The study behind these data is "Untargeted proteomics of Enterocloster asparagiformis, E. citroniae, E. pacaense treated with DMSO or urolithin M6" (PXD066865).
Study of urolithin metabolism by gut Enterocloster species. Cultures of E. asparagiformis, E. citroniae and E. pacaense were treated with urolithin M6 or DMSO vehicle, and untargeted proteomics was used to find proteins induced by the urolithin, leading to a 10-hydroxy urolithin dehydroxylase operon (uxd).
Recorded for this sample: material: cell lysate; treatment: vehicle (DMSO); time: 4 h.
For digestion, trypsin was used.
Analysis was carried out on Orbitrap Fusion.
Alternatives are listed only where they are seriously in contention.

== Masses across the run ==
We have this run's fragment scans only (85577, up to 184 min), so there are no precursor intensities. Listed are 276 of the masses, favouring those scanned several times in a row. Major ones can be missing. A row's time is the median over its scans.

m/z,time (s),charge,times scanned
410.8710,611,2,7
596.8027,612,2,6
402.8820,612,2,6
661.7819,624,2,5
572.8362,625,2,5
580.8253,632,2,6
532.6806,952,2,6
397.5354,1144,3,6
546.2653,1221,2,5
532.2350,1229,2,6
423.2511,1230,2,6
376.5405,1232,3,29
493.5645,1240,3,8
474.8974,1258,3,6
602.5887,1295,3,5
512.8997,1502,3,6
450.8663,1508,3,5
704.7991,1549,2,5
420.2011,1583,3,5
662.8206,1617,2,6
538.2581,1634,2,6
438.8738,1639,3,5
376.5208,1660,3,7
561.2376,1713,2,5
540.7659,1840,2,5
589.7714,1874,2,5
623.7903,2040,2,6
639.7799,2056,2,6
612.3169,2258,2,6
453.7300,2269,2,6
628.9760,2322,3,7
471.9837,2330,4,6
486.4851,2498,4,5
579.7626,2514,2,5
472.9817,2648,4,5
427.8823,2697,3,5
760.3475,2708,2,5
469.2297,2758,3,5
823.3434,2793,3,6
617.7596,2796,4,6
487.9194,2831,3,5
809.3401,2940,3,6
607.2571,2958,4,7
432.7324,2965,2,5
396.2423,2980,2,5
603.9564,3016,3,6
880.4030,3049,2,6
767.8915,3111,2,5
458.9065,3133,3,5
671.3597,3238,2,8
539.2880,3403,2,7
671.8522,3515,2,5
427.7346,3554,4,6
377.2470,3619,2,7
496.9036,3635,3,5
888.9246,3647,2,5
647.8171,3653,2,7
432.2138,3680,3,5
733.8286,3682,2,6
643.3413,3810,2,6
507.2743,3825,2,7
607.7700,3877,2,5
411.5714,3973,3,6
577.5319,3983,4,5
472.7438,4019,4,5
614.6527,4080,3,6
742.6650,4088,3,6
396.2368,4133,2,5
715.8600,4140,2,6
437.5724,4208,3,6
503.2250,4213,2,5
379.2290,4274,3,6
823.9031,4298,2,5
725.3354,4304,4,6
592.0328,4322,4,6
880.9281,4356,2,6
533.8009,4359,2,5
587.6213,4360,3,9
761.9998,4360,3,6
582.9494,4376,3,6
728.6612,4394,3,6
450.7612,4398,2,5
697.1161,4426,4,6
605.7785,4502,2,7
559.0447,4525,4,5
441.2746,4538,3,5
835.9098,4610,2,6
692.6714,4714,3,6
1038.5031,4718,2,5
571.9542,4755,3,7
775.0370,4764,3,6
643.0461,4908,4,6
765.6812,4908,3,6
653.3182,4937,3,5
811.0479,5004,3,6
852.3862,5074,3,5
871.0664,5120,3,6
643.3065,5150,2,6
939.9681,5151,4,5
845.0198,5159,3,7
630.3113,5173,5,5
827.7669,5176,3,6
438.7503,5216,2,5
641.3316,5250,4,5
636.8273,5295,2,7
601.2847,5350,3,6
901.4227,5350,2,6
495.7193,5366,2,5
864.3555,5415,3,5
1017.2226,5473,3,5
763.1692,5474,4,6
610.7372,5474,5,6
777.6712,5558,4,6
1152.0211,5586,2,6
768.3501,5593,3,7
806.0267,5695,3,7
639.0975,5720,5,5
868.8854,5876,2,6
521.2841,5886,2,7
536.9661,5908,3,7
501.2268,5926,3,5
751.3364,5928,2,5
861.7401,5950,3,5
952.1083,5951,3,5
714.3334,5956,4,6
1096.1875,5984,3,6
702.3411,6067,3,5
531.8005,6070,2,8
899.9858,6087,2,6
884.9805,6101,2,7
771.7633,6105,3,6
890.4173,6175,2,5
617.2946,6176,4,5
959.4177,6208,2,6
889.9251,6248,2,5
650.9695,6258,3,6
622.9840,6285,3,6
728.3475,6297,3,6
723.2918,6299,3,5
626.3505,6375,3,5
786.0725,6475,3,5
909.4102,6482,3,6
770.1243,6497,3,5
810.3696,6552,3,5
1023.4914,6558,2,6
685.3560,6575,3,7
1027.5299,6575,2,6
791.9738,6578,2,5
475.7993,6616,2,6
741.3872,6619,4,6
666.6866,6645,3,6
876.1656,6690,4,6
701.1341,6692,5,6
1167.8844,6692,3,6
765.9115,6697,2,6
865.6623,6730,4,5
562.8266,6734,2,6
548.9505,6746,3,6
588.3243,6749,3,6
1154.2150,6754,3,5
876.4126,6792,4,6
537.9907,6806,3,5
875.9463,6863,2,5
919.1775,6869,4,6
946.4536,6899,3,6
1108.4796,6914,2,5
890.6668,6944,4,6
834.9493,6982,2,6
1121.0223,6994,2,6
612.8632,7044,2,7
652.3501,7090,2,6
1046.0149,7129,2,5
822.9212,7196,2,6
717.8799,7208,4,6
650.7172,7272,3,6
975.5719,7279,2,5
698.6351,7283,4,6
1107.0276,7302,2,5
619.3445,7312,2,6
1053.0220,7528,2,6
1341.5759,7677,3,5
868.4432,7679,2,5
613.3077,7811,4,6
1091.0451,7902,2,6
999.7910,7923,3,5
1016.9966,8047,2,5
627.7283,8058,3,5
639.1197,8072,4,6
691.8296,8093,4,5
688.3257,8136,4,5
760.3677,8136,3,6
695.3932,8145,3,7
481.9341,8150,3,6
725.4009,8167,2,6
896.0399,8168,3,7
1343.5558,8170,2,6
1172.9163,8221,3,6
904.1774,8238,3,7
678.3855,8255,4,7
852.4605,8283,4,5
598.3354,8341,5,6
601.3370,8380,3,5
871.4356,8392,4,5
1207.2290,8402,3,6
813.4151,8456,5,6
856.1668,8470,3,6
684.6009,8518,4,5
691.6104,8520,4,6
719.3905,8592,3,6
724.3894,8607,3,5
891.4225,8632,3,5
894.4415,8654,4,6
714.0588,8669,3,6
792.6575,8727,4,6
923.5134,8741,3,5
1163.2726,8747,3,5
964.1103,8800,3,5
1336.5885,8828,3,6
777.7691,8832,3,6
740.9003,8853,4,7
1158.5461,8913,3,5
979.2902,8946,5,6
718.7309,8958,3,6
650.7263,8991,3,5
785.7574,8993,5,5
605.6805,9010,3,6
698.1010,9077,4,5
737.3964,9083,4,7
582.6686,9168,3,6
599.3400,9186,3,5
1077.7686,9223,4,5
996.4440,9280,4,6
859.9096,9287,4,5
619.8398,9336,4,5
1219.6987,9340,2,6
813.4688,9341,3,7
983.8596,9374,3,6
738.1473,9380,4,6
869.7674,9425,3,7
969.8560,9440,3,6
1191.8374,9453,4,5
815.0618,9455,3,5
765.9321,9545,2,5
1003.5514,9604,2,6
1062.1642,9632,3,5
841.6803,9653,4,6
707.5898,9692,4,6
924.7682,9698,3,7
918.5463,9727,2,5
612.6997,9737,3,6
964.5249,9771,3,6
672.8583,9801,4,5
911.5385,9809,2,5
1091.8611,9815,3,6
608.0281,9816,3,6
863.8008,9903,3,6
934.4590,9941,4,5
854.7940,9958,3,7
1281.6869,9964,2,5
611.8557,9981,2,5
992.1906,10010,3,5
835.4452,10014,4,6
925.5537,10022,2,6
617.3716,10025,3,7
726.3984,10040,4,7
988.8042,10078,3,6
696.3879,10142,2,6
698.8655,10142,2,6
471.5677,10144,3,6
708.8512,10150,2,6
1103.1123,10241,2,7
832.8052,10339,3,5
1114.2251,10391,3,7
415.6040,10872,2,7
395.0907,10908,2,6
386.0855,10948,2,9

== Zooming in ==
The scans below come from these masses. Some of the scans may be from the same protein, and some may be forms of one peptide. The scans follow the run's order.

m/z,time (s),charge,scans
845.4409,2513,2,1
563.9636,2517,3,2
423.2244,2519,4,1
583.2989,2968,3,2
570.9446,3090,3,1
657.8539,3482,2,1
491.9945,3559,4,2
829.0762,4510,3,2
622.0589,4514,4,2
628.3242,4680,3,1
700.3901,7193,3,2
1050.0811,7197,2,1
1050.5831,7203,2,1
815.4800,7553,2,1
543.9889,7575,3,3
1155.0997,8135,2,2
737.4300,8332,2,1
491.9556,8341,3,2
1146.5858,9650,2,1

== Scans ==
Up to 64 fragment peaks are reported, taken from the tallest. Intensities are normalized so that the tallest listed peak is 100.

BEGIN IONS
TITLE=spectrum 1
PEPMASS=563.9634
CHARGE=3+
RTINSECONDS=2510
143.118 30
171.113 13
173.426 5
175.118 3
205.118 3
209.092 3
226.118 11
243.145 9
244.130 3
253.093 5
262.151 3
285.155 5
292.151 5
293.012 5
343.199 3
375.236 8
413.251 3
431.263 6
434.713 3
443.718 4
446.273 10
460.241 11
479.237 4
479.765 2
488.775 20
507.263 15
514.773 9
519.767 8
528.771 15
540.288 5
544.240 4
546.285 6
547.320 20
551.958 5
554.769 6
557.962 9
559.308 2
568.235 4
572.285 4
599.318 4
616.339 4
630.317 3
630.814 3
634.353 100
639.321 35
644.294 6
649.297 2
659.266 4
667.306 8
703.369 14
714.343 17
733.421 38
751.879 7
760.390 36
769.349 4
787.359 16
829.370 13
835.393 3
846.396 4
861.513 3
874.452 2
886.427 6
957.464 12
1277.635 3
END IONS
Putative peptide: AVNKGEDDKVSTALSR, probability 99%
From: a variant or close relative of Elongation factor G (ABID13_001107, A0A3E2VL23, Enterocloster citroniae)
Marked peaks: y(1) (175.118); y(2) (262.151); y(3) (375.236); y(4) (446.273); y(5) (547.320); y(6) (634.353); y(7) (733.421); y(8) (861.513); y(8)^2 (431.263); y(9)^2 (488.775); y(10)^2 (546.285); y(12) (1277.635); y(12)^2 (639.321); y(13)^2 (703.369); y(14)^2 (760.390); y(14)^3 (507.263); y(15)^3 (540.288); b(2) (171.113); b(3) (285.155); b(4) (413.251); b(6) (599.318); b(7) (714.343); b(8) (829.370); b(9) (957.464); b(9)^2 (479.237); b(10)^2 (528.771); b(11)^2 (572.285); y(6)-H2O (616.339); y(9)-H2O^2 (479.765); y(12)-H2O^2 (630.317); y(14)-NH3^2 (751.879); b(10)-H2O^2 (519.767); a(2) (143.118); precursor-H2O^3 (557.962); internal NK (243.145); internal DK (244.130); internal DKV (343.199); y(12)-H2O^2 13C (630.814)

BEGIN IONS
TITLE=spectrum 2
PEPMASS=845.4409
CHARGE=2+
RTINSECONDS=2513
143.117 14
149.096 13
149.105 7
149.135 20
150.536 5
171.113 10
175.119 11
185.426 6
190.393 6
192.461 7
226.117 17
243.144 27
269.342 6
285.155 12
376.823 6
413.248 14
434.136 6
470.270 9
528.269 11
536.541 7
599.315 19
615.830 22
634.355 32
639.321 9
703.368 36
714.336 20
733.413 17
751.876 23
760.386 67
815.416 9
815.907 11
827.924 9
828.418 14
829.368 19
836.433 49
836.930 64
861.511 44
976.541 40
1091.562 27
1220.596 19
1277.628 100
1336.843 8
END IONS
The same neutral mass as scan 1, in a different charge state and at about the same time. Shared peaks include scan 1's y(1), y(6), y(7), y(8), y(12), y(12)^2, y(13)^2 and y(14)^2.
Putative peptide: AVNKGEDDKVSTALSR, probability 99%
From: a variant or close relative of Elongation factor G (ABID13_001107, A0A3E2VL23, Enterocloster citroniae)
Marked peaks: y(1) (175.119); y(6) (634.355); y(7) (733.413); y(8) (861.511); y(9) (976.541); y(10) (1091.562); y(11) (1220.596); y(12) (1277.628); y(12)^2 (639.321); y(13)^2 (703.368); y(14)^2 (760.386); b(2) (171.113); b(3) (285.155); b(4) (413.248); b(5) (470.270); b(6) (599.315); b(7) (714.336); b(8) (829.368); y(14)-NH3^2 (751.876); a(2) (143.117); precursor-H2O^2 (836.433); precursor-NH3^2 (836.930); internal NK (243.144)

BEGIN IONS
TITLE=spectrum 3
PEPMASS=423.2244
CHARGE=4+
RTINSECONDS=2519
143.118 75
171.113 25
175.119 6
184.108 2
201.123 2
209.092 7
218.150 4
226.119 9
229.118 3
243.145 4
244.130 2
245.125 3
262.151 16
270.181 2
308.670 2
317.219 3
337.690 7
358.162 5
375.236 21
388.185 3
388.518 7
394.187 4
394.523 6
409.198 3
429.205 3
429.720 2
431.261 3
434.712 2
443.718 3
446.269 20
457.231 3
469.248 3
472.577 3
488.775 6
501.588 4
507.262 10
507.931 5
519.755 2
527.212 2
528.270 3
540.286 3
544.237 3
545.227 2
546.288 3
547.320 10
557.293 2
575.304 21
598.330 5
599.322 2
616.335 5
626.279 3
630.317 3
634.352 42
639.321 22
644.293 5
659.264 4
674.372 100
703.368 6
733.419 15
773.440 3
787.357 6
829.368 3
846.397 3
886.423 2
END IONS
Same neutral mass as scan 1, at another charge and at about the same time. Recurring here: scan 1's y(7), y(8)^2, y(9)^2, y(10)^2, y(12)^2, y(13)^2, y(14)^3 and y(15)^3.
Putative peptide: AVNKGEDDKVSTALSR, probability 99%
From: a variant or close relative of Elongation factor G (ABID13_001107, A0A3E2VL23, Enterocloster citroniae)
Marked peaks: y(1) (175.119); y(2) (262.151); y(3) (375.236); y(4) (446.269); y(5) (547.320); y(6) (634.352); y(7) (733.419); y(8)^2 (431.261); y(9)^2 (488.775); y(10)^2 (546.288); y(12)^2 (639.321); y(13)^2 (703.368); y(13)^3 (469.248); y(14)^3 (507.262); y(15)^3 (540.286); b(2) (171.113); b(8) (829.368); y(2)-NH3 (245.125); y(12)-H2O^2 (630.317); a(2) (143.118); internal LS (201.123); internal NK (243.145); internal DK (244.130)

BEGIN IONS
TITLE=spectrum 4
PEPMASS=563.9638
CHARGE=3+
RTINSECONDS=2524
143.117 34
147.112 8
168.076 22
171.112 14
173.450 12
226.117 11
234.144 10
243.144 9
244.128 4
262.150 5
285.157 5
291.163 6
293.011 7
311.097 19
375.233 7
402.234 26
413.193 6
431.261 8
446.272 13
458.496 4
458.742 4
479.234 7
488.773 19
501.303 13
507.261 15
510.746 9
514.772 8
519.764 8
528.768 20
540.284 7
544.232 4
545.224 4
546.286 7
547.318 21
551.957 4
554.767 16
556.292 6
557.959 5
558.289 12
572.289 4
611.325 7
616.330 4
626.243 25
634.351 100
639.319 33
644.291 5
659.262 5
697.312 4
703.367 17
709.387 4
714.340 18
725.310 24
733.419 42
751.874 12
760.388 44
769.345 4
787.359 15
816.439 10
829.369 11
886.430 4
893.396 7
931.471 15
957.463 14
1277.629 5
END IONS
Same neutral mass as scan 3, at another charge and at about the same time. Recurring here: scan 3's y(7), y(8)^2, y(9)^2, y(10)^2, y(12)^2, y(13)^2, y(14)^3 and y(15)^3.
Putative peptide: AVNKGEDDKVSTALSR, probability 99%
From: a variant or close relative of Elongation factor G (ABID13_001107, A0A3E2VL23, Enterocloster citroniae)
Marked peaks: y(2) (262.150); y(3) (375.233); y(4) (446.272); y(5) (547.318); y(6) (634.351); y(7) (733.419); y(8)^2 (431.261); y(9)^2 (488.773); y(10)^2 (546.286); y(12) (1277.629); y(12)^2 (639.319); y(13)^2 (703.367); y(14)^2 (760.388); y(14)^3 (507.261); y(15)^3 (540.284); b(2) (171.112); b(3) (285.157); b(7) (714.340); b(8) (829.369); b(9) (957.463); b(9)^2 (479.234); b(10)^2 (528.768); b(11)^2 (572.289); y(14)-NH3^2 (751.874); b(7)-NH3 (697.312); b(10)-H2O^2 (519.764); a(2) (143.117); precursor-H2O^3 (557.959); precursor-NH3^3 (558.289); internal NK (243.144); internal DK (244.128)

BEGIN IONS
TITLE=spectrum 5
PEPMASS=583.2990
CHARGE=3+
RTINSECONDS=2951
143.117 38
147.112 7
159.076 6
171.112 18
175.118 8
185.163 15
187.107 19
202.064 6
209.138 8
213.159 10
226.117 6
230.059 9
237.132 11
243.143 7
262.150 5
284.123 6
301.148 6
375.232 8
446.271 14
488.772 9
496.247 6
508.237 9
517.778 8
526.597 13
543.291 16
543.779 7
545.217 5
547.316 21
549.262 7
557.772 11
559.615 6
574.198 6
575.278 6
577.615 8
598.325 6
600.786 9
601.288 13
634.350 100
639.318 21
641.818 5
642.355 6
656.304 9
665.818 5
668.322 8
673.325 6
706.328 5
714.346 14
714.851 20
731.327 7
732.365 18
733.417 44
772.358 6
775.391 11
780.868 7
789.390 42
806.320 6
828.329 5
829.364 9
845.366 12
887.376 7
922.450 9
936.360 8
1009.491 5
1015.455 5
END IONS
Against scan 4, this peptide measures about 58.01 Da heavier. Recurring here: scan 4's b(7), b(8), y(2), y(3), y(4), y(5), y(6) and y(7). Moved by the same mass, divided by the ion's charge: that scan's b(9) to 1015.455, b(9)^2 to 508.237, b(10)^2 to 557.772, b(11)^2 to 601.288, y(9)^2 to 517.778.
Putative peptide: AVNKGEDDK[Carboxymethyl]VSTALSR, probability 55%; AVNK[Carboxymethyl]GEDDKVSTALSR, probability 15%
Positional isomers that this scan does not fully resolve.
From: a variant or close relative of Elongation factor G (ABID13_001107, A0A3E2VL23, Enterocloster citroniae), if the peptide is right
Marked peaks (first sequence): y(1) (175.118); y(2) (262.150); y(3) (375.232); y(4) (446.271); y(5) (547.316); y(6) (634.350); y(7) (733.417); y(9)^2 (517.778); y(12)^2 (668.322); y(13)^2 (732.365); y(14)^2 (789.390); y(14)^3 (526.597); y(15)^3 (559.615); b(2) (171.112); b(7) (714.346); b(8) (829.364); b(9) (1015.455); b(9)^2 (508.237); b(10)^2 (557.772); b(11)^2 (601.288); y(14)-NH3^2 (780.868); b(10)-NH3^2 (549.262); a(2) (143.117); precursor-NH3^3 (577.615); internal VS (187.107); internal NK (243.143)

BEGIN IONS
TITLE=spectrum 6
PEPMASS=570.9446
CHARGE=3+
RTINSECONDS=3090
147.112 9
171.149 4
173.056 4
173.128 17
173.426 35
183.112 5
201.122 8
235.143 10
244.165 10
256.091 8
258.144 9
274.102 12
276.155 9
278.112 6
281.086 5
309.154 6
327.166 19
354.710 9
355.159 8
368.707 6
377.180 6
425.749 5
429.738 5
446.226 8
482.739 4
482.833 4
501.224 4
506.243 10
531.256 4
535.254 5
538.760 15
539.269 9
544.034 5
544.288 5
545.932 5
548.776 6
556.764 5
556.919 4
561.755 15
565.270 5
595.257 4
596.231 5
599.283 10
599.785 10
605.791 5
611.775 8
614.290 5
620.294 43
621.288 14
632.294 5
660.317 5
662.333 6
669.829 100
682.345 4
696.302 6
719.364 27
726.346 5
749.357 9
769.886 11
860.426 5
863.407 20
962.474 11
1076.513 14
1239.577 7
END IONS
Putative peptide: GDTVVYNVNKDTEEK, probability 99%
From: a variant or close relative of Elongation factor G (ABID13_001107, A0A3E2VL23, Enterocloster citroniae)
Marked peaks: y(1) (147.112); y(2) (276.155); y(4) (506.243); y(7) (863.407); y(9) (1076.513); y(9)^2 (538.760); y(10) (1239.577); y(10)^2 (620.294); y(11)^2 (669.829); y(12)^2 (719.364); y(13)^2 (769.886); b(2) (173.056); b(3) (274.102); b(7) (749.357); y(2)-H2O (258.144); y(10)-NH3^2 (611.775); b(3)-H2O (256.091); b(4)-H2O (355.159); precursor-NH3^3 (565.270); internal TV-CO (173.128); internal TV-H2O (183.112); internal TV (201.122); internal YN (278.112); internal VYN (377.180)

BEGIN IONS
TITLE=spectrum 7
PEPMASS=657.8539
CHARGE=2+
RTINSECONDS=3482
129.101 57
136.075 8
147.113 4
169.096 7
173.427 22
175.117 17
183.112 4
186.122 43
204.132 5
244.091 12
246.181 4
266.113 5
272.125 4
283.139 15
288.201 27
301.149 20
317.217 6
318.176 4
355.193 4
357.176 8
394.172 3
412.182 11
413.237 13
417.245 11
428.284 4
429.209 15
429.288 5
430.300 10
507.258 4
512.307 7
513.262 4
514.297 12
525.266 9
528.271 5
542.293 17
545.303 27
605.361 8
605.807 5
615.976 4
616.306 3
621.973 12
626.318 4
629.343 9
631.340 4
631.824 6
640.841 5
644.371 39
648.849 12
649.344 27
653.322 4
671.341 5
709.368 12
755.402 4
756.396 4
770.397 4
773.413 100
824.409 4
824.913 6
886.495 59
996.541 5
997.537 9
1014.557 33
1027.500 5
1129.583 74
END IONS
Putative peptide: GKDQIEVQELR, probability 99%
From: a variant or close relative of Elongation factor G (ABID13_001107, A0A3E2VL23, Enterocloster citroniae)
Marked peaks: y(1) (175.117); y(2) (288.201); y(3) (417.245); y(4) (545.303); y(5) (644.371); y(6) (773.413); y(7) (886.495); y(8) (1014.557); y(9) (1129.583); y(10)^2 (629.343); b(2) (186.122); b(3) (301.149); b(4) (429.209); b(5) (542.293); b(6) (671.341); b(7) (770.397); b(9) (1027.500); y(4)-NH3 (528.271); y(6)-H2O (755.402); y(6)-NH3 (756.396); y(8)-H2O (996.541); y(8)-NH3 (997.537); b(2)-NH3 (169.096); b(3)-H2O (283.139); b(4)-NH3 (412.182); b(5)-NH3 (525.266); b(6)-H2O (653.322); a(5) (514.297); precursor-H2O^2 (648.849); precursor-NH3^2 (649.344); internal DQ (244.091); internal DQI (357.176)

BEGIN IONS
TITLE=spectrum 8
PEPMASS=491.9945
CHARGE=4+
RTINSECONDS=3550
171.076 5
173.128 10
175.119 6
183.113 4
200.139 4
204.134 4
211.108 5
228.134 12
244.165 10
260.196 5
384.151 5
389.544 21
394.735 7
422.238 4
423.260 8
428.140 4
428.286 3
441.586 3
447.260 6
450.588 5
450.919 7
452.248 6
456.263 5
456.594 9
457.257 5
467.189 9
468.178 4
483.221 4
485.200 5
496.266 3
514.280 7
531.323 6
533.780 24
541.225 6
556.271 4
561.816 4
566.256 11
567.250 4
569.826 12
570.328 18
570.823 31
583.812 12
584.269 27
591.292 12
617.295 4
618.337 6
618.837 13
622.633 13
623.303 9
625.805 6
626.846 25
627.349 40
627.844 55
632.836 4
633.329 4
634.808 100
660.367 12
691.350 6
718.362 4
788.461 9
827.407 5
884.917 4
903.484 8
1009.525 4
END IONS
Putative peptide: VPDGNTISDYDKEEVKR, probability 99%
From: a variant or close relative of Elongation factor G (ABID13_001107, A0A3E2VL23, Enterocloster citroniae)
Marked peaks: y(1) (175.119); y(4) (531.323); y(5) (660.367); y(6) (788.461); y(6)^2 (394.735); y(7) (903.484); y(7)^2 (452.248); y(8)^2 (533.780); y(9)^2 (591.292); y(10)^2 (634.808); y(11)^2 (691.350); y(14)^2 (827.407); y(15)^2 (884.917); y(16)^3 (622.633); b(5) (483.221); b(6) (584.269); y(10)-H2O^2 (625.805); b(6)-H2O (566.256); a(6) (556.271); internal PDGN (384.151); internal PDGNT (485.200)

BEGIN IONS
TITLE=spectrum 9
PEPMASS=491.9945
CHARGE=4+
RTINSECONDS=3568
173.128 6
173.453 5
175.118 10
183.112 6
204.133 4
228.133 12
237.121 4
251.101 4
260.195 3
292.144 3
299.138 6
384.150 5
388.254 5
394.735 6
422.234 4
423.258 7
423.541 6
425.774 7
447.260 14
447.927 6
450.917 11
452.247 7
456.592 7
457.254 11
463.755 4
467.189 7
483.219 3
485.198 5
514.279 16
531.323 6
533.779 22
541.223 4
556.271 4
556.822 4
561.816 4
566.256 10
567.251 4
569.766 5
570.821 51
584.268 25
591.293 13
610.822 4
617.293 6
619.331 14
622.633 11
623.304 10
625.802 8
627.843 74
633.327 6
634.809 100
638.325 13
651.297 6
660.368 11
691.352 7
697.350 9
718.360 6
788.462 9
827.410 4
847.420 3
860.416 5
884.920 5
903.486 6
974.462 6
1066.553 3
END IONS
The same precursor as scan 8 and at about the same time. Shared peaks include scan 8's y(7)^2, y(8)^2, y(9)^2, y(10)^2, y(11)^2, y(14)^2, y(15)^2 and y(16)^3.
Putative peptide: VPDGNTISDYDKEEVKR, probability 99%
From: a variant or close relative of Elongation factor G (ABID13_001107, A0A3E2VL23, Enterocloster citroniae)
Marked peaks: y(1) (175.118); y(4) (531.323); y(5) (660.368); y(6) (788.462); y(6)^2 (394.735); y(7) (903.486); y(7)^2 (452.247); y(8) (1066.553); y(8)^2 (533.779); y(9)^2 (591.293); y(10)^2 (634.809); y(10)^3 (423.541); y(11)^2 (691.352); y(14)^2 (827.410); y(15)^2 (884.920); y(16)^3 (622.633); b(5) (483.219); b(6) (584.268); b(7) (697.350); y(10)-H2O^2 (625.802); b(6)-H2O (566.256); a(6) (556.271); internal PDGN (384.150); internal PDGNT (485.198)

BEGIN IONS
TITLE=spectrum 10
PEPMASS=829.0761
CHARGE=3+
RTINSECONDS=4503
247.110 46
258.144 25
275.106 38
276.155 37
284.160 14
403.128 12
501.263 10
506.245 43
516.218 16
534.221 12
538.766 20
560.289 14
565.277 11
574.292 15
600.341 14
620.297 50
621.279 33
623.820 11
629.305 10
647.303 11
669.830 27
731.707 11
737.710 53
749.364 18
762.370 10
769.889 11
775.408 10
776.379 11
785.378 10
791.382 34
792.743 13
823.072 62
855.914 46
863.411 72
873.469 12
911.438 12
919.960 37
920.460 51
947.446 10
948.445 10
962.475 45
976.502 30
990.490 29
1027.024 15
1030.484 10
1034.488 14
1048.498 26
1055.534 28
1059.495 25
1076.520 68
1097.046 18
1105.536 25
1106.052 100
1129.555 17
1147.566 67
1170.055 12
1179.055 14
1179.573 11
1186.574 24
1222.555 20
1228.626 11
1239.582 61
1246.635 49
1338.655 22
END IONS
Compared with scan 6, the neutral mass is about 774.39 Da heavier. Recurring here: scan 6's y(4), y(7), y(9), y(9)^2, y(10), y(10)^2, y(11)^2 and y(13)^2. Moved by the same mass: scan 6's b(2) to 947.446 (b(9) here), b(3) to 1048.498 (b(10) here).
Putative peptide: IC[+58.0055]TGTLKGDTVVYNVNKDTEEK, probability 90%
From: a variant or close relative of Elongation factor G (ABID13_001107, A0A3E2VL23, Enterocloster citroniae)
Marked peaks: y(2) (276.155); y(4) (506.245); y(5) (621.279); y(6) (749.364); y(7) (863.411); y(8) (962.475); y(9) (1076.520); y(9)^2 (538.766); y(10) (1239.582); y(10)^2 (620.297); y(11) (1338.655); y(11)^2 (669.830); y(13)^2 (769.889); y(15)^2 (855.914); y(16)^2 (919.960); y(17)^2 (976.502); y(18)^2 (1027.024); y(19)^2 (1055.534); y(20)^2 (1106.052); y(20)^3 (737.710); y(21)^2 (1186.574); y(21)^3 (791.382); b(2) (275.106); b(5) (534.221); b(6) (647.303); b(7) (775.408); b(9) (947.446); b(10) (1048.498); b(11) (1147.566); b(11)^2 (574.292); b(12) (1246.635); b(12)^2 (623.820); b(14)^2 (762.370); b(18)^2 (990.490); b(20)^2 (1105.536); b(21)^2 (1170.055); y(2)-H2O (258.144); y(9)-NH3 (1059.495); y(10)-NH3 (1222.555); y(16)-NH3^2 (911.438); y(20)-H2O^2 (1097.046); b(5)-H2O (516.218); b(10)-H2O (1030.484); b(11)-H2O (1129.555); b(11)-H2O^2 (565.277); b(12)-H2O (1228.626); a(2) (247.110); precursor-H2O^3 (823.072); y(16)^2 13C (920.460); b(9) 13C (948.445)

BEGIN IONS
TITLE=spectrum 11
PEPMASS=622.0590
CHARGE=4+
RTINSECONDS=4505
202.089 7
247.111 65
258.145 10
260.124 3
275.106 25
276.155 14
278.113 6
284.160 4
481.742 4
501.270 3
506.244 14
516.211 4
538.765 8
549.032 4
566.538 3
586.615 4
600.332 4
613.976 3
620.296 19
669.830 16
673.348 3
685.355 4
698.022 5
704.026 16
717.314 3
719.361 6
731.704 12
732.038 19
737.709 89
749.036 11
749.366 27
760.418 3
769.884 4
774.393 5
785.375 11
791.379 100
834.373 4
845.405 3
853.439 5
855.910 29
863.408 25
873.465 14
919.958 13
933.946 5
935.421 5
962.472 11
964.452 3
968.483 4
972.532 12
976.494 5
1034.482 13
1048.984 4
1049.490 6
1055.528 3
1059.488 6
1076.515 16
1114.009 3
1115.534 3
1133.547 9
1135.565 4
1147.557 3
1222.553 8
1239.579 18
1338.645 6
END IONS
The same neutral mass as scan 10, at another charge and at about the same time. Shared peaks include that scan's y(11)^2, y(13)^2, y(15)^2, y(16)^2, y(17)^2, y(19)^2, y(20)^3 and y(21)^3.
Putative peptide: IC[+58.0055]TGTLKGDTVVYNVNKDTEEK, probability 90%
From: a variant or close relative of Elongation factor G (ABID13_001107, A0A3E2VL23, Enterocloster citroniae)
Marked peaks: y(2) (276.155); y(4) (506.244); y(6) (749.366); y(7) (863.408); y(8) (962.472); y(8)^2 (481.742); y(9) (1076.515); y(9)^2 (538.765); y(10) (1239.579); y(10)^2 (620.296); y(11) (1338.645); y(11)^2 (669.830); y(12)^2 (719.361); y(13)^2 (769.884); y(15)^2 (855.910); y(16)^2 (919.958); y(17)^2 (976.494); y(19)^2 (1055.528); y(19)^3 (704.026); y(20)^3 (737.709); y(21)^3 (791.379); b(2) (275.106); b(11) (1147.557); y(2)-H2O (258.145); y(7)-H2O (845.405); y(9)-NH3 (1059.488); y(10)-NH3 (1222.553); b(5)-H2O (516.211); a(2) (247.111); internal TGT (260.124); internal YN (278.113)

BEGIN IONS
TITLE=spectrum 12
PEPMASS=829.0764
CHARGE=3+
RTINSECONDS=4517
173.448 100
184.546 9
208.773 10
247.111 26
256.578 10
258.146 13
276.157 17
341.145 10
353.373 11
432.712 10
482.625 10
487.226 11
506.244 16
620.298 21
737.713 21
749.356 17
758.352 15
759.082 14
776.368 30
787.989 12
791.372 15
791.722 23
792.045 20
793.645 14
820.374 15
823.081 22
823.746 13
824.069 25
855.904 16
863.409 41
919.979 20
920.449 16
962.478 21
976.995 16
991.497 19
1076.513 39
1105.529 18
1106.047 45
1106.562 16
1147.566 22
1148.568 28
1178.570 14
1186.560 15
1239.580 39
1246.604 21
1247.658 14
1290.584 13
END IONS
Same neutral mass as scan 11, at another charge and at about the same time. Recurring here: scan 11's y(6), y(7), y(8), y(9), y(10), y(10)^2, y(15)^2 and y(21)^3.
Putative peptide: IC[+58.0055]TGTLKGDTVVYNVNKDTEEK, probability 90%
From: a variant or close relative of Elongation factor G (ABID13_001107, A0A3E2VL23, Enterocloster citroniae)
Marked peaks: y(2) (276.157); y(4) (506.244); y(6) (749.356); y(7) (863.409); y(8) (962.478); y(9) (1076.513); y(10) (1239.580); y(10)^2 (620.298); y(15)^2 (855.904); y(20)^2 (1106.047); y(21)^2 (1186.560); y(21)^3 (791.372); b(11) (1147.566); b(20)^2 (1105.529); y(2)-H2O (258.146); a(2) (247.111); precursor-H2O^3 (823.081); b(11) 13C (1148.568)

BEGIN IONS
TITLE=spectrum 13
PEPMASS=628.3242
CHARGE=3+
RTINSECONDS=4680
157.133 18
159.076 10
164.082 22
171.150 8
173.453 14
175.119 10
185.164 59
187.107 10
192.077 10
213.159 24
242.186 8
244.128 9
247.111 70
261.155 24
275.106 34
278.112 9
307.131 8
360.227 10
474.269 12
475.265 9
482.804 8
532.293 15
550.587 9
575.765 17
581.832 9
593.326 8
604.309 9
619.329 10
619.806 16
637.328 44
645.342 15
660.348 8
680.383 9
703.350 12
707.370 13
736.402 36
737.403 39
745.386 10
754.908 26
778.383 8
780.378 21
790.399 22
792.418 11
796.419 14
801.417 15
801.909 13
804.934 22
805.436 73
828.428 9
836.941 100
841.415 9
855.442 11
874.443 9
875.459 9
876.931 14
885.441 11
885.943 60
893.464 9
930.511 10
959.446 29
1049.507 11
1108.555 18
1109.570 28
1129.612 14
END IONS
Against scan 10, this peptide measures about 602.26 Da lighter. The peaks in common include that scan's b(2). Moved by the same mass: scan 10's y(7) to 261.155 (y(2) here), y(8) to 360.227 (y(3) here), y(9) to 474.269 (y(4) here), y(10) to 637.328 (y(5) here), y(11) to 736.402 (y(6) here).
Putative peptide: IC[+58.0055]TGTLKGDTVVYNVNK, probability 90%
From: a variant or close relative of Elongation factor G (ABID13_001107, A0A3E2VL23, Enterocloster citroniae)
Marked peaks: y(2) (261.155); y(3) (360.227); y(4) (474.269); y(5) (637.328); y(6) (736.402); y(10) (1108.555); y(15)^2 (804.934); y(16)^2 (885.441); b(2) (275.106); y(2)-NH3 (244.128); y(15)-NH3^2 (796.419); y(16)-NH3^2 (876.931); a(2) (247.111)

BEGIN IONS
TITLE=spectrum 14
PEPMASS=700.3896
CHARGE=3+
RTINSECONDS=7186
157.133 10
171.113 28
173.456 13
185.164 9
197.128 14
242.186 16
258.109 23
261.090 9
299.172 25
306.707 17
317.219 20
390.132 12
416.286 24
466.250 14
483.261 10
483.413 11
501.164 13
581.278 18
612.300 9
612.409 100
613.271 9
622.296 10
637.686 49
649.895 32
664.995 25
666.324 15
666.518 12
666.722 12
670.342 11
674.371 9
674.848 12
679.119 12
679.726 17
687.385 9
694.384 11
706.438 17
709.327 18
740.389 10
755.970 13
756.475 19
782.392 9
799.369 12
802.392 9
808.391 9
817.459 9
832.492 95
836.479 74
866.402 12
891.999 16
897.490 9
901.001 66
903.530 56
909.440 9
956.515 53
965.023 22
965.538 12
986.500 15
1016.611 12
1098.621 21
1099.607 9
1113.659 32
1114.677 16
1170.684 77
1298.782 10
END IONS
Putative peptide: GLQEC[+58.0055]VLKGPLAGYPVVGLK, probability 90%
From: a variant or close relative of Elongation factor G (ABID13_001107, A0A3E2VL23, Enterocloster citroniae)
Marked peaks: y(3) (317.219); y(4) (416.286); y(6) (612.409); y(6)^2 (306.707); y(8) (832.492); y(9) (903.530); y(10) (1016.611); y(11) (1113.659); y(12) (1170.684); y(13) (1298.782); y(13)^2 (649.895); y(14)^2 (706.438); y(15)^2 (755.970); y(16)^2 (836.479); y(17)^2 (901.001); y(18)^2 (965.023); b(2) (171.113); b(3) (299.172); b(9) (986.500); y(2)-H2O (242.186); y(17)-H2O^2 (891.999); y(18)-NH3^2 (956.515); precursor-H2O^3 (694.384); internal PV (197.128); internal QE (258.109); internal C[+58.0055]V (261.090); internal EC[+58.0055]V (390.132); y(15)^2 13C (756.475)

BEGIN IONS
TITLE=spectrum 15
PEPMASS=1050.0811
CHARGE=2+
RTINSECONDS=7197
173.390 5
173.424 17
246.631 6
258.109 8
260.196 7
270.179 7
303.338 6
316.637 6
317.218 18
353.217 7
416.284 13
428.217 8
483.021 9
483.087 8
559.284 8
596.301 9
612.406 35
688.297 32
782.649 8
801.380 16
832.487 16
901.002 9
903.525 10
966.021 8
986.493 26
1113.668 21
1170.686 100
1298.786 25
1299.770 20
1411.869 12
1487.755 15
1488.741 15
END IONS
Same neutral mass as scan 14, in a different charge state and at about the same time. The peaks in common include scan 14's y(4), y(6), y(8), y(9), y(11), y(12), y(13) and y(17)^2.
Putative peptide: GLQEC[+58.0055]VLKGPLAGYPVVGLK, probability 90%
From: a variant or close relative of Elongation factor G (ABID13_001107, A0A3E2VL23, Enterocloster citroniae)
Marked peaks: y(2) (260.196); y(3) (317.218); y(4) (416.284); y(6) (612.406); y(8) (832.487); y(9) (903.525); y(11) (1113.668); y(12) (1170.686); y(13) (1298.786); y(14) (1411.869); y(17)^2 (901.002); b(4) (428.217); b(6) (688.297); b(7) (801.380); b(9) (986.493); b(14) (1487.755); internal QE (258.109); internal VGL (270.179); internal PVVG (353.217)

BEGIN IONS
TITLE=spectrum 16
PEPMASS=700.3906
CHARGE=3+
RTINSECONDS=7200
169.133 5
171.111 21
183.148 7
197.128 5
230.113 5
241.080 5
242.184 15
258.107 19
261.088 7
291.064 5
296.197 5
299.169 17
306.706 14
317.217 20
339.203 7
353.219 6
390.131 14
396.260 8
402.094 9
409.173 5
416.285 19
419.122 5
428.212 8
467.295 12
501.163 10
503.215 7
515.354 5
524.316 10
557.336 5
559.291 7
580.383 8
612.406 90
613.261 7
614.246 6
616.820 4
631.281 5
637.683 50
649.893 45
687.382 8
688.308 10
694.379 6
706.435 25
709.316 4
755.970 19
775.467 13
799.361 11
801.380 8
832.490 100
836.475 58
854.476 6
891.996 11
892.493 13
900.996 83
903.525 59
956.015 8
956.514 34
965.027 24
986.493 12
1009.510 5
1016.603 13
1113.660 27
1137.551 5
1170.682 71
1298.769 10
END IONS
Same neutral mass as scan 15, in a different charge state and at about the same time. The peaks in common include scan 15's y(4), y(6), y(8), y(9), y(11), y(12), y(13) and y(17)^2.
Putative peptide: GLQEC[+58.0055]VLKGPLAGYPVVGLK, probability 90%
From: a variant or close relative of Elongation factor G (ABID13_001107, A0A3E2VL23, Enterocloster citroniae)
Marked peaks: y(3) (317.217); y(4) (416.285); y(5) (515.354); y(6) (612.406); y(6)^2 (306.706); y(7) (775.467); y(8) (832.490); y(9) (903.525); y(10) (1016.603); y(11) (1113.660); y(11)^2 (557.336); y(12) (1170.682); y(13) (1298.769); y(13)^2 (649.893); y(14)^2 (706.435); y(15)^2 (755.970); y(16)^2 (836.475); y(17)^2 (900.996); y(18)^2 (965.027); b(2) (171.111); b(3) (299.169); b(4) (428.212); b(7) (801.380); b(9) (986.493); y(2)-H2O (242.184); y(17)-H2O^2 (891.996); y(18)-H2O^2 (956.015); y(18)-NH3^2 (956.514); precursor-H2O^3 (694.379); internal PV-CO (169.133); internal PV (197.128); internal QE-CO (230.113); internal QE (258.107); internal C[+58.0055]V (261.088); internal EC[+58.0055] (291.064); internal PVV (296.197); internal GPLA (339.203); internal PVVG (353.219); internal EC[+58.0055]V (390.131); internal LKGP (396.260); internal QEC[+58.0055] (419.122); internal EC[+58.0055]VL (503.215); y(17)-H2O^2 13C (892.493)

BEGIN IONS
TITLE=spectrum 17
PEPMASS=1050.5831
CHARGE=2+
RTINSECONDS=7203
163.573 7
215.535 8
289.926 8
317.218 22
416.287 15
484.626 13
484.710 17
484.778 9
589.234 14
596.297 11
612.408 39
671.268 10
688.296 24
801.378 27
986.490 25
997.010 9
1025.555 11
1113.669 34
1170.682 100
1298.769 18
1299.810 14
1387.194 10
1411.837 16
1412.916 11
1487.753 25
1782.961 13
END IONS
Putative peptide: GLQEC[+58.0055]VLKGPLAGYPVVGLK at M+1, probability 90%
From: a variant or close relative of Elongation factor G (ABID13_001107, A0A3E2VL23, Enterocloster citroniae)
Marked peaks: y(3) (317.218); y(4) (416.287); y(6) (612.408); y(11) (1113.669); y(12) (1170.682); y(13) (1298.769); b(5) (589.234); b(6) (688.296); b(7) (801.378); b(9) (986.490); b(14) (1487.753); b(17) (1782.961); b(6)-NH3 (671.268)

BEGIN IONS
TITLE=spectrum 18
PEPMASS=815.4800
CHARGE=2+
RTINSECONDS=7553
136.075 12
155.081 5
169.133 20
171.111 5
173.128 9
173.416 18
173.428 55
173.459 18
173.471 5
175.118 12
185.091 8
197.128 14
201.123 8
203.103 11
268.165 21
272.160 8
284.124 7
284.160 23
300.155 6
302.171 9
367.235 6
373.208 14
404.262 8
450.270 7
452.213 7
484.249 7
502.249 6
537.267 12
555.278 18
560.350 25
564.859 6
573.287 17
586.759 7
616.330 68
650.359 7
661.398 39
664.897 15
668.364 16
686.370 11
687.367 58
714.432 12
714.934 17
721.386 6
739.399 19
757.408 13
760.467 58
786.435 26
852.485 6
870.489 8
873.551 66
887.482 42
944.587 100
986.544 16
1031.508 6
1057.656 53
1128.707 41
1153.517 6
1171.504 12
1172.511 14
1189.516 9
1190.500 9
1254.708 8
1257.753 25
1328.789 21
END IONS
Putative peptide: TTVAEALALVTGVTKR, probability 99%
From: a variant or close relative of Elongation factor G (ABID13_001107, A0A3E2VL23, Enterocloster citroniae)
Marked peaks: y(1) (175.118); y(3) (404.262); y(5) (560.350); y(6) (661.398); y(7) (760.467); y(8) (873.551); y(9) (944.587); y(11) (1128.707); y(11)^2 (564.859); y(12) (1257.753); y(13) (1328.789); y(13)^2 (664.897); y(14)^2 (714.432); b(2) (203.103); b(3) (302.171); b(4) (373.208); b(5) (502.249); b(6) (573.287); b(7) (686.370); b(8) (757.408); b(9) (870.489); b(2)-H2O (185.091); b(3)-H2O (284.160); b(6)-H2O (555.278); b(7)-H2O (668.364); b(8)-H2O (739.399); b(9)-H2O (852.485); internal VA (171.111); internal TV-CO (173.128); internal TV (201.123); internal TVA (272.160); internal VAE (300.155); y(14)^2 13C (714.934)

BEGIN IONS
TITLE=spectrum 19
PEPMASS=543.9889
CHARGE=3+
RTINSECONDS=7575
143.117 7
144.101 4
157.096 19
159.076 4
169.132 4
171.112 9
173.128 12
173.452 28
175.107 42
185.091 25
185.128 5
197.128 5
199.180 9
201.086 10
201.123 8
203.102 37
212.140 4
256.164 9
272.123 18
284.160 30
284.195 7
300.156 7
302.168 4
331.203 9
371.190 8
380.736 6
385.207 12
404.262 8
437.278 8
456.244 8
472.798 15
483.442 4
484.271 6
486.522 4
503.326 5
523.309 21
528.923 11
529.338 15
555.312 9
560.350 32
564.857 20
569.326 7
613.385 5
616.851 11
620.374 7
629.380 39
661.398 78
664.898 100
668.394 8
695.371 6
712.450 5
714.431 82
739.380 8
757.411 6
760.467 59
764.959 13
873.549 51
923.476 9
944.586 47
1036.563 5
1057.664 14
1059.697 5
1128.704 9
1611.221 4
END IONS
Same neutral mass as scan 18, in a different charge state and at about the same time. Shared peaks include that scan's y(6), y(7), y(8), y(9), y(11), y(11)^2, y(13)^2 and y(14)^2.
Putative peptide: TTVAEALALVTGVTKR, probability 99%
From: a variant or close relative of Elongation factor G (ABID13_001107, A0A3E2VL23, Enterocloster citroniae)
Marked peaks: y(3) (404.262); y(4) (503.326); y(5) (560.350); y(6) (661.398); y(6)^2 (331.203); y(7) (760.467); y(7)^2 (380.736); y(8) (873.549); y(8)^2 (437.278); y(9) (944.586); y(9)^2 (472.798); y(10) (1057.664); y(10)^2 (529.338); y(11) (1128.704); y(11)^2 (564.857); y(12)^2 (629.380); y(13)^2 (664.898); y(14)^2 (714.431); y(15)^2 (764.959); b(2) (203.102); b(3) (302.168); b(8) (757.411); y(12)-H2O^2 (620.374); b(2)-H2O (185.091); b(3)-H2O (284.160); a(2) (175.107); internal VA-CO (143.117); internal GV (157.096); internal TG (159.076); internal VA (171.112); internal TV-CO (173.128); internal AL (185.128); internal AE (201.086); internal TV (201.123); internal ALA (256.164); internal AEA (272.123); internal ALV (284.195); internal VAE (300.156); internal VAEA (371.190); internal AEAL (385.207)

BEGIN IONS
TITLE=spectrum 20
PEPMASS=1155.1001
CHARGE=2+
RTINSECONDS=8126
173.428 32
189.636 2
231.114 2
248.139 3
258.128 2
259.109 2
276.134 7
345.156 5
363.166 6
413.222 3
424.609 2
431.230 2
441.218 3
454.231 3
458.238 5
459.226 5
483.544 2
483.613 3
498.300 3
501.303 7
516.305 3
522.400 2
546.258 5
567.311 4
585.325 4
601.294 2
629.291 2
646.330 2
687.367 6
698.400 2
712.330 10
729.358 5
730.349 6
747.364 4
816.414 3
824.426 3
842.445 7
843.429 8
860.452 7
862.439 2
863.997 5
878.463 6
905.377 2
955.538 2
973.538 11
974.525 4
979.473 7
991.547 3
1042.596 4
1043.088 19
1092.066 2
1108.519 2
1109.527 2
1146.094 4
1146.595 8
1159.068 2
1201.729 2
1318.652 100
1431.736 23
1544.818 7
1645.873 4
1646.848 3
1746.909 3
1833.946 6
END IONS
Putative peptide: QFSISTTLIPLEYEGESGPIK, probability 99%
From: a variant or close relative of Elongation factor G (ABID13_001107, A0A3E2VL23, Enterocloster citroniae)
Marked peaks: y(5) (501.303); y(7) (687.367); y(8) (816.414); y(9) (979.473); y(10) (1108.519); y(12) (1318.652); y(13) (1431.736); y(14) (1544.818); y(15) (1645.873); y(16) (1746.909); y(17) (1833.946); b(2) (276.134); b(3) (363.166); b(8) (878.463); b(9) (991.547); b(2)-NH3 (259.109); b(3)-H2O (345.156); b(4)-H2O (458.238); b(4)-NH3 (459.226); b(5)-NH3 (546.258); b(7)-H2O (747.364); b(8)-H2O (860.452); b(9)-H2O (973.538); b(9)-NH3 (974.525); a(2) (248.139); precursor-H2O^2 (1146.094); precursor-NH3^2 (1146.595); y(10) 13C (1109.527)

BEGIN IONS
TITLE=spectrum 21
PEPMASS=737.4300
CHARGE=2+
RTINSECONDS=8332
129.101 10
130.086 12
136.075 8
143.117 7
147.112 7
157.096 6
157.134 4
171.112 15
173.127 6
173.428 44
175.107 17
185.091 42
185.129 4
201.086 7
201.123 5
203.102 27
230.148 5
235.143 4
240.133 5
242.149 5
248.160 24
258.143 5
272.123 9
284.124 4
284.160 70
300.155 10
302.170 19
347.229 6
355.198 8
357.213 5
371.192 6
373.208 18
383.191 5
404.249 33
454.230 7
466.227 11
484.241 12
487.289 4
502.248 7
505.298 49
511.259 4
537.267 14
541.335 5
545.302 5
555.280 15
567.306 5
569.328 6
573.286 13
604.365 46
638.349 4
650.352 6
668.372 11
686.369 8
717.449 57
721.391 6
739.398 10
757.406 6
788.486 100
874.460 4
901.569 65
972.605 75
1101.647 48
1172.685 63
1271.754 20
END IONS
Compared with scan 19, the neutral mass is about 156.10 Da lighter. The peaks in common include that scan's b(2), b(3) and b(8). Shifted by that mass: scan 19's y(3) to 248.160 (y(2) here), y(4) to 347.229 (y(3) here), y(5) to 404.249 (y(4) here), y(6) to 505.298 (y(5) here), y(7) to 604.365 (y(6) here).
Putative peptide: TTVAEALALVTGVTK, probability 99%
From: a variant or close relative of Elongation factor G (ABID13_001107, A0A3E2VL23, Enterocloster citroniae)
Marked peaks: y(1) (147.112); y(2) (248.160); y(3) (347.229); y(4) (404.249); y(5) (505.298); y(6) (604.365); y(7) (717.449); y(8) (788.486); y(9) (901.569); y(10) (972.605); y(11) (1101.647); y(12) (1172.685); y(13) (1271.754); b(2) (203.102); b(3) (302.170); b(4) (373.208); b(5) (502.248); b(6) (573.286); b(7) (686.369); b(8) (757.406); y(1)-H2O (129.101); y(1)-NH3 (130.086); y(2)-H2O (230.148); y(5)-H2O (487.289); b(2)-H2O (185.091); b(3)-H2O (284.160); b(4)-H2O (355.198); b(5)-H2O (484.241); b(6)-H2O (555.280); b(8)-H2O (739.398); a(2) (175.107); internal VA-CO (143.117); internal GV (157.096); internal AL-CO (157.134); internal VA (171.112); internal TV-CO (173.127); internal AL (185.129); internal AE (201.086); internal TV (201.123); internal VTG-H2O (240.133); internal VTG (258.143); internal AEA (272.123); internal VAE (300.155); internal VTGV (357.213); internal VAEA (371.192)

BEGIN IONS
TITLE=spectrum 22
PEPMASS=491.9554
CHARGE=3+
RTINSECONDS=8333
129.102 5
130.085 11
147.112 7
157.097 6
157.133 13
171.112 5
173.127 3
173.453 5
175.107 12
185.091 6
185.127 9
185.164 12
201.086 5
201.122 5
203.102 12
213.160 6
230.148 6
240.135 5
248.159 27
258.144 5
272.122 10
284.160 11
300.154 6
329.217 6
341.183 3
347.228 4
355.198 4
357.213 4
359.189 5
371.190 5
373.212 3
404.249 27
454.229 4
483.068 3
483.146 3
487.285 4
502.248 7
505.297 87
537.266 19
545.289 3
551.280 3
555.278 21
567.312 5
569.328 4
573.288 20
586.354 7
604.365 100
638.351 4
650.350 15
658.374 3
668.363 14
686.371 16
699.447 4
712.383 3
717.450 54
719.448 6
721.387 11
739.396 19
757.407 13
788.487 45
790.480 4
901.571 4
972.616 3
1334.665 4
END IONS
The same neutral mass as scan 21, at another charge and at about the same time. The peaks in common include that scan's y(3), y(4), y(5), y(6), y(7), y(8), y(9) and y(10).
Putative peptide: TTVAEALALVTGVTK, probability 99%
From: a variant or close relative of Elongation factor G (ABID13_001107, A0A3E2VL23, Enterocloster citroniae)
Marked peaks: y(1) (147.112); y(2) (248.159); y(3) (347.228); y(4) (404.249); y(5) (505.297); y(6) (604.365); y(7) (717.450); y(8) (788.487); y(9) (901.571); y(10) (972.616); b(2) (203.102); b(4) (373.212); b(5) (502.248); b(6) (573.288); b(7) (686.371); b(8) (757.407); y(1)-H2O (129.102); y(1)-NH3 (130.085); y(2)-H2O (230.148); y(3)-H2O (329.217); y(5)-H2O (487.285); y(6)-H2O (586.354); b(2)-H2O (185.091); b(3)-H2O (284.160); b(4)-H2O (355.198); b(6)-H2O (555.278); b(7)-H2O (668.363); b(8)-H2O (739.396); a(2) (175.107); a(6) (545.289); a(7) (658.374); internal GV (157.097); internal AL-CO (157.133); internal VA (171.112); internal TV-CO (173.127); internal AL (185.127); internal LV-CO (185.164); internal AE (201.086); internal TV (201.122); internal LV (213.160); internal VTG-H2O (240.135); internal VTG (258.144); internal AEA (272.122); internal VAE (300.154); internal VTGV (357.213); internal TGVT (359.189); internal VAEA (371.190)

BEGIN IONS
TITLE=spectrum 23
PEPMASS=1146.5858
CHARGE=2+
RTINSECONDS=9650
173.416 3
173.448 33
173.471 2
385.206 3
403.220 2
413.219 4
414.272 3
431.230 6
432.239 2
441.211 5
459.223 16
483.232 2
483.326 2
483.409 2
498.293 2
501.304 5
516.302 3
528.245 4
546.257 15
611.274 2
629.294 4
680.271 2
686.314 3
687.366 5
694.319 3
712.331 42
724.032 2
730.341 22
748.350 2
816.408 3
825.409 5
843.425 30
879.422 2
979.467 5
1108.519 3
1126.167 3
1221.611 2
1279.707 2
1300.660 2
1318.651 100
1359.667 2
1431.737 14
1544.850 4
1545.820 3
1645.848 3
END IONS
Relative to scan 20, the neutral mass is about 17.03 Da lighter. Shared peaks include that scan's y(5), y(7), y(8), y(9), y(10), y(12), y(13) and y(15).
Putative peptide: [Gln->pyro-Glu]-QFSISTTLIPLEYEGESGPIK, probability 99%
From: a variant or close relative of Elongation factor G (ABID13_001107, A0A3E2VL23, Enterocloster citroniae)
Marked peaks: y(4) (414.272); y(5) (501.304); y(7) (687.366); y(8) (816.408); y(9) (979.467); y(10) (1108.519); y(11) (1221.611); y(12) (1318.651); y(13) (1431.737); y(15) (1645.848); b(4) (459.223); b(5) (546.257); b(7) (748.350); b(4)-H2O (441.211); b(5)-H2O (528.245); b(6)-H2O (629.294); b(7)-H2O (730.341); b(8)-H2O (843.425); a(4) (431.230); internal ISTT (403.220)

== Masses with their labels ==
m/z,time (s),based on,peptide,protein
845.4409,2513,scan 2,AVNKGEDDKVSTALSR,a variant or close relative of Elongation factor G (A0A3E2VL23)
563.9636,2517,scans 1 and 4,AVNKGEDDKVSTALSR,a variant or close relative of Elongation factor G (A0A3E2VL23)
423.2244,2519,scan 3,AVNKGEDDKVSTALSR,a variant or close relative of Elongation factor G (A0A3E2VL23)
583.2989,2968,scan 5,AVNKGEDDK[Carboxymethyl]VSTALSR (uncertain),"a variant or close relative of Elongation factor G (A0A3E2VL23), if the peptide is right"
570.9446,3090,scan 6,GDTVVYNVNKDTEEK,a variant or close relative of Elongation factor G (A0A3E2VL23)
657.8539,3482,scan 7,GKDQIEVQELR,a variant or close relative of Elongation factor G (A0A3E2VL23)
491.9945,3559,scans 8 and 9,VPDGNTISDYDKEEVKR,a variant or close relative of Elongation factor G (A0A3E2VL23)
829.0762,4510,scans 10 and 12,IC[+58.0055]TGTLKGDTVVYNVNKDTEEK,a variant or close relative of Elongation factor G (A0A3E2VL23)
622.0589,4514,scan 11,IC[+58.0055]TGTLKGDTVVYNVNKDTEEK,a variant or close relative of Elongation factor G (A0A3E2VL23)
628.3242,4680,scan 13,IC[+58.0055]TGTLKGDTVVYNVNK,a variant or close relative of Elongation factor G (A0A3E2VL23)
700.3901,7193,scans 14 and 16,GLQEC[+58.0055]VLKGPLAGYPVVGLK,a variant or close relative of Elongation factor G (A0A3E2VL23)
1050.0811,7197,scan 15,GLQEC[+58.0055]VLKGPLAGYPVVGLK,a variant or close relative of Elongation factor G (A0A3E2VL23)
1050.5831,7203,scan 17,GLQEC[+58.0055]VLKGPLAGYPVVGLK at M+1,a variant or close relative of Elongation factor G (A0A3E2VL23)
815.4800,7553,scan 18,TTVAEALALVTGVTKR,a variant or close relative of Elongation factor G (A0A3E2VL23)
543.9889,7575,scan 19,TTVAEALALVTGVTKR,a variant or close relative of Elongation factor G (A0A3E2VL23)
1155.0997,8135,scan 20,QFSISTTLIPLEYEGESGPIK,a variant or close relative of Elongation factor G (A0A3E2VL23)
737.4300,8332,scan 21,TTVAEALALVTGVTK,a variant or close relative of Elongation factor G (A0A3E2VL23)
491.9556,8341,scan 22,TTVAEALALVTGVTK,a variant or close relative of Elongation factor G (A0A3E2VL23)
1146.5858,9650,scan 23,[Gln->pyro-Glu]-QFSISTTLIPLEYEGESGPIK,a variant or close relative of Elongation factor G (A0A3E2VL23)

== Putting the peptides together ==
- Scans 1, 2, 3, 4, 6, 7, 8, 9, 10, 11, 12, 13, 14, 15, 16, 17, 18, 19, 20, 21, 22 and 23: 10 peptides of Elongation factor G (ABID13_001107, A0A3E2VL23, Enterocloster citroniae) or of its close relatives. Scan 5 may belong here too.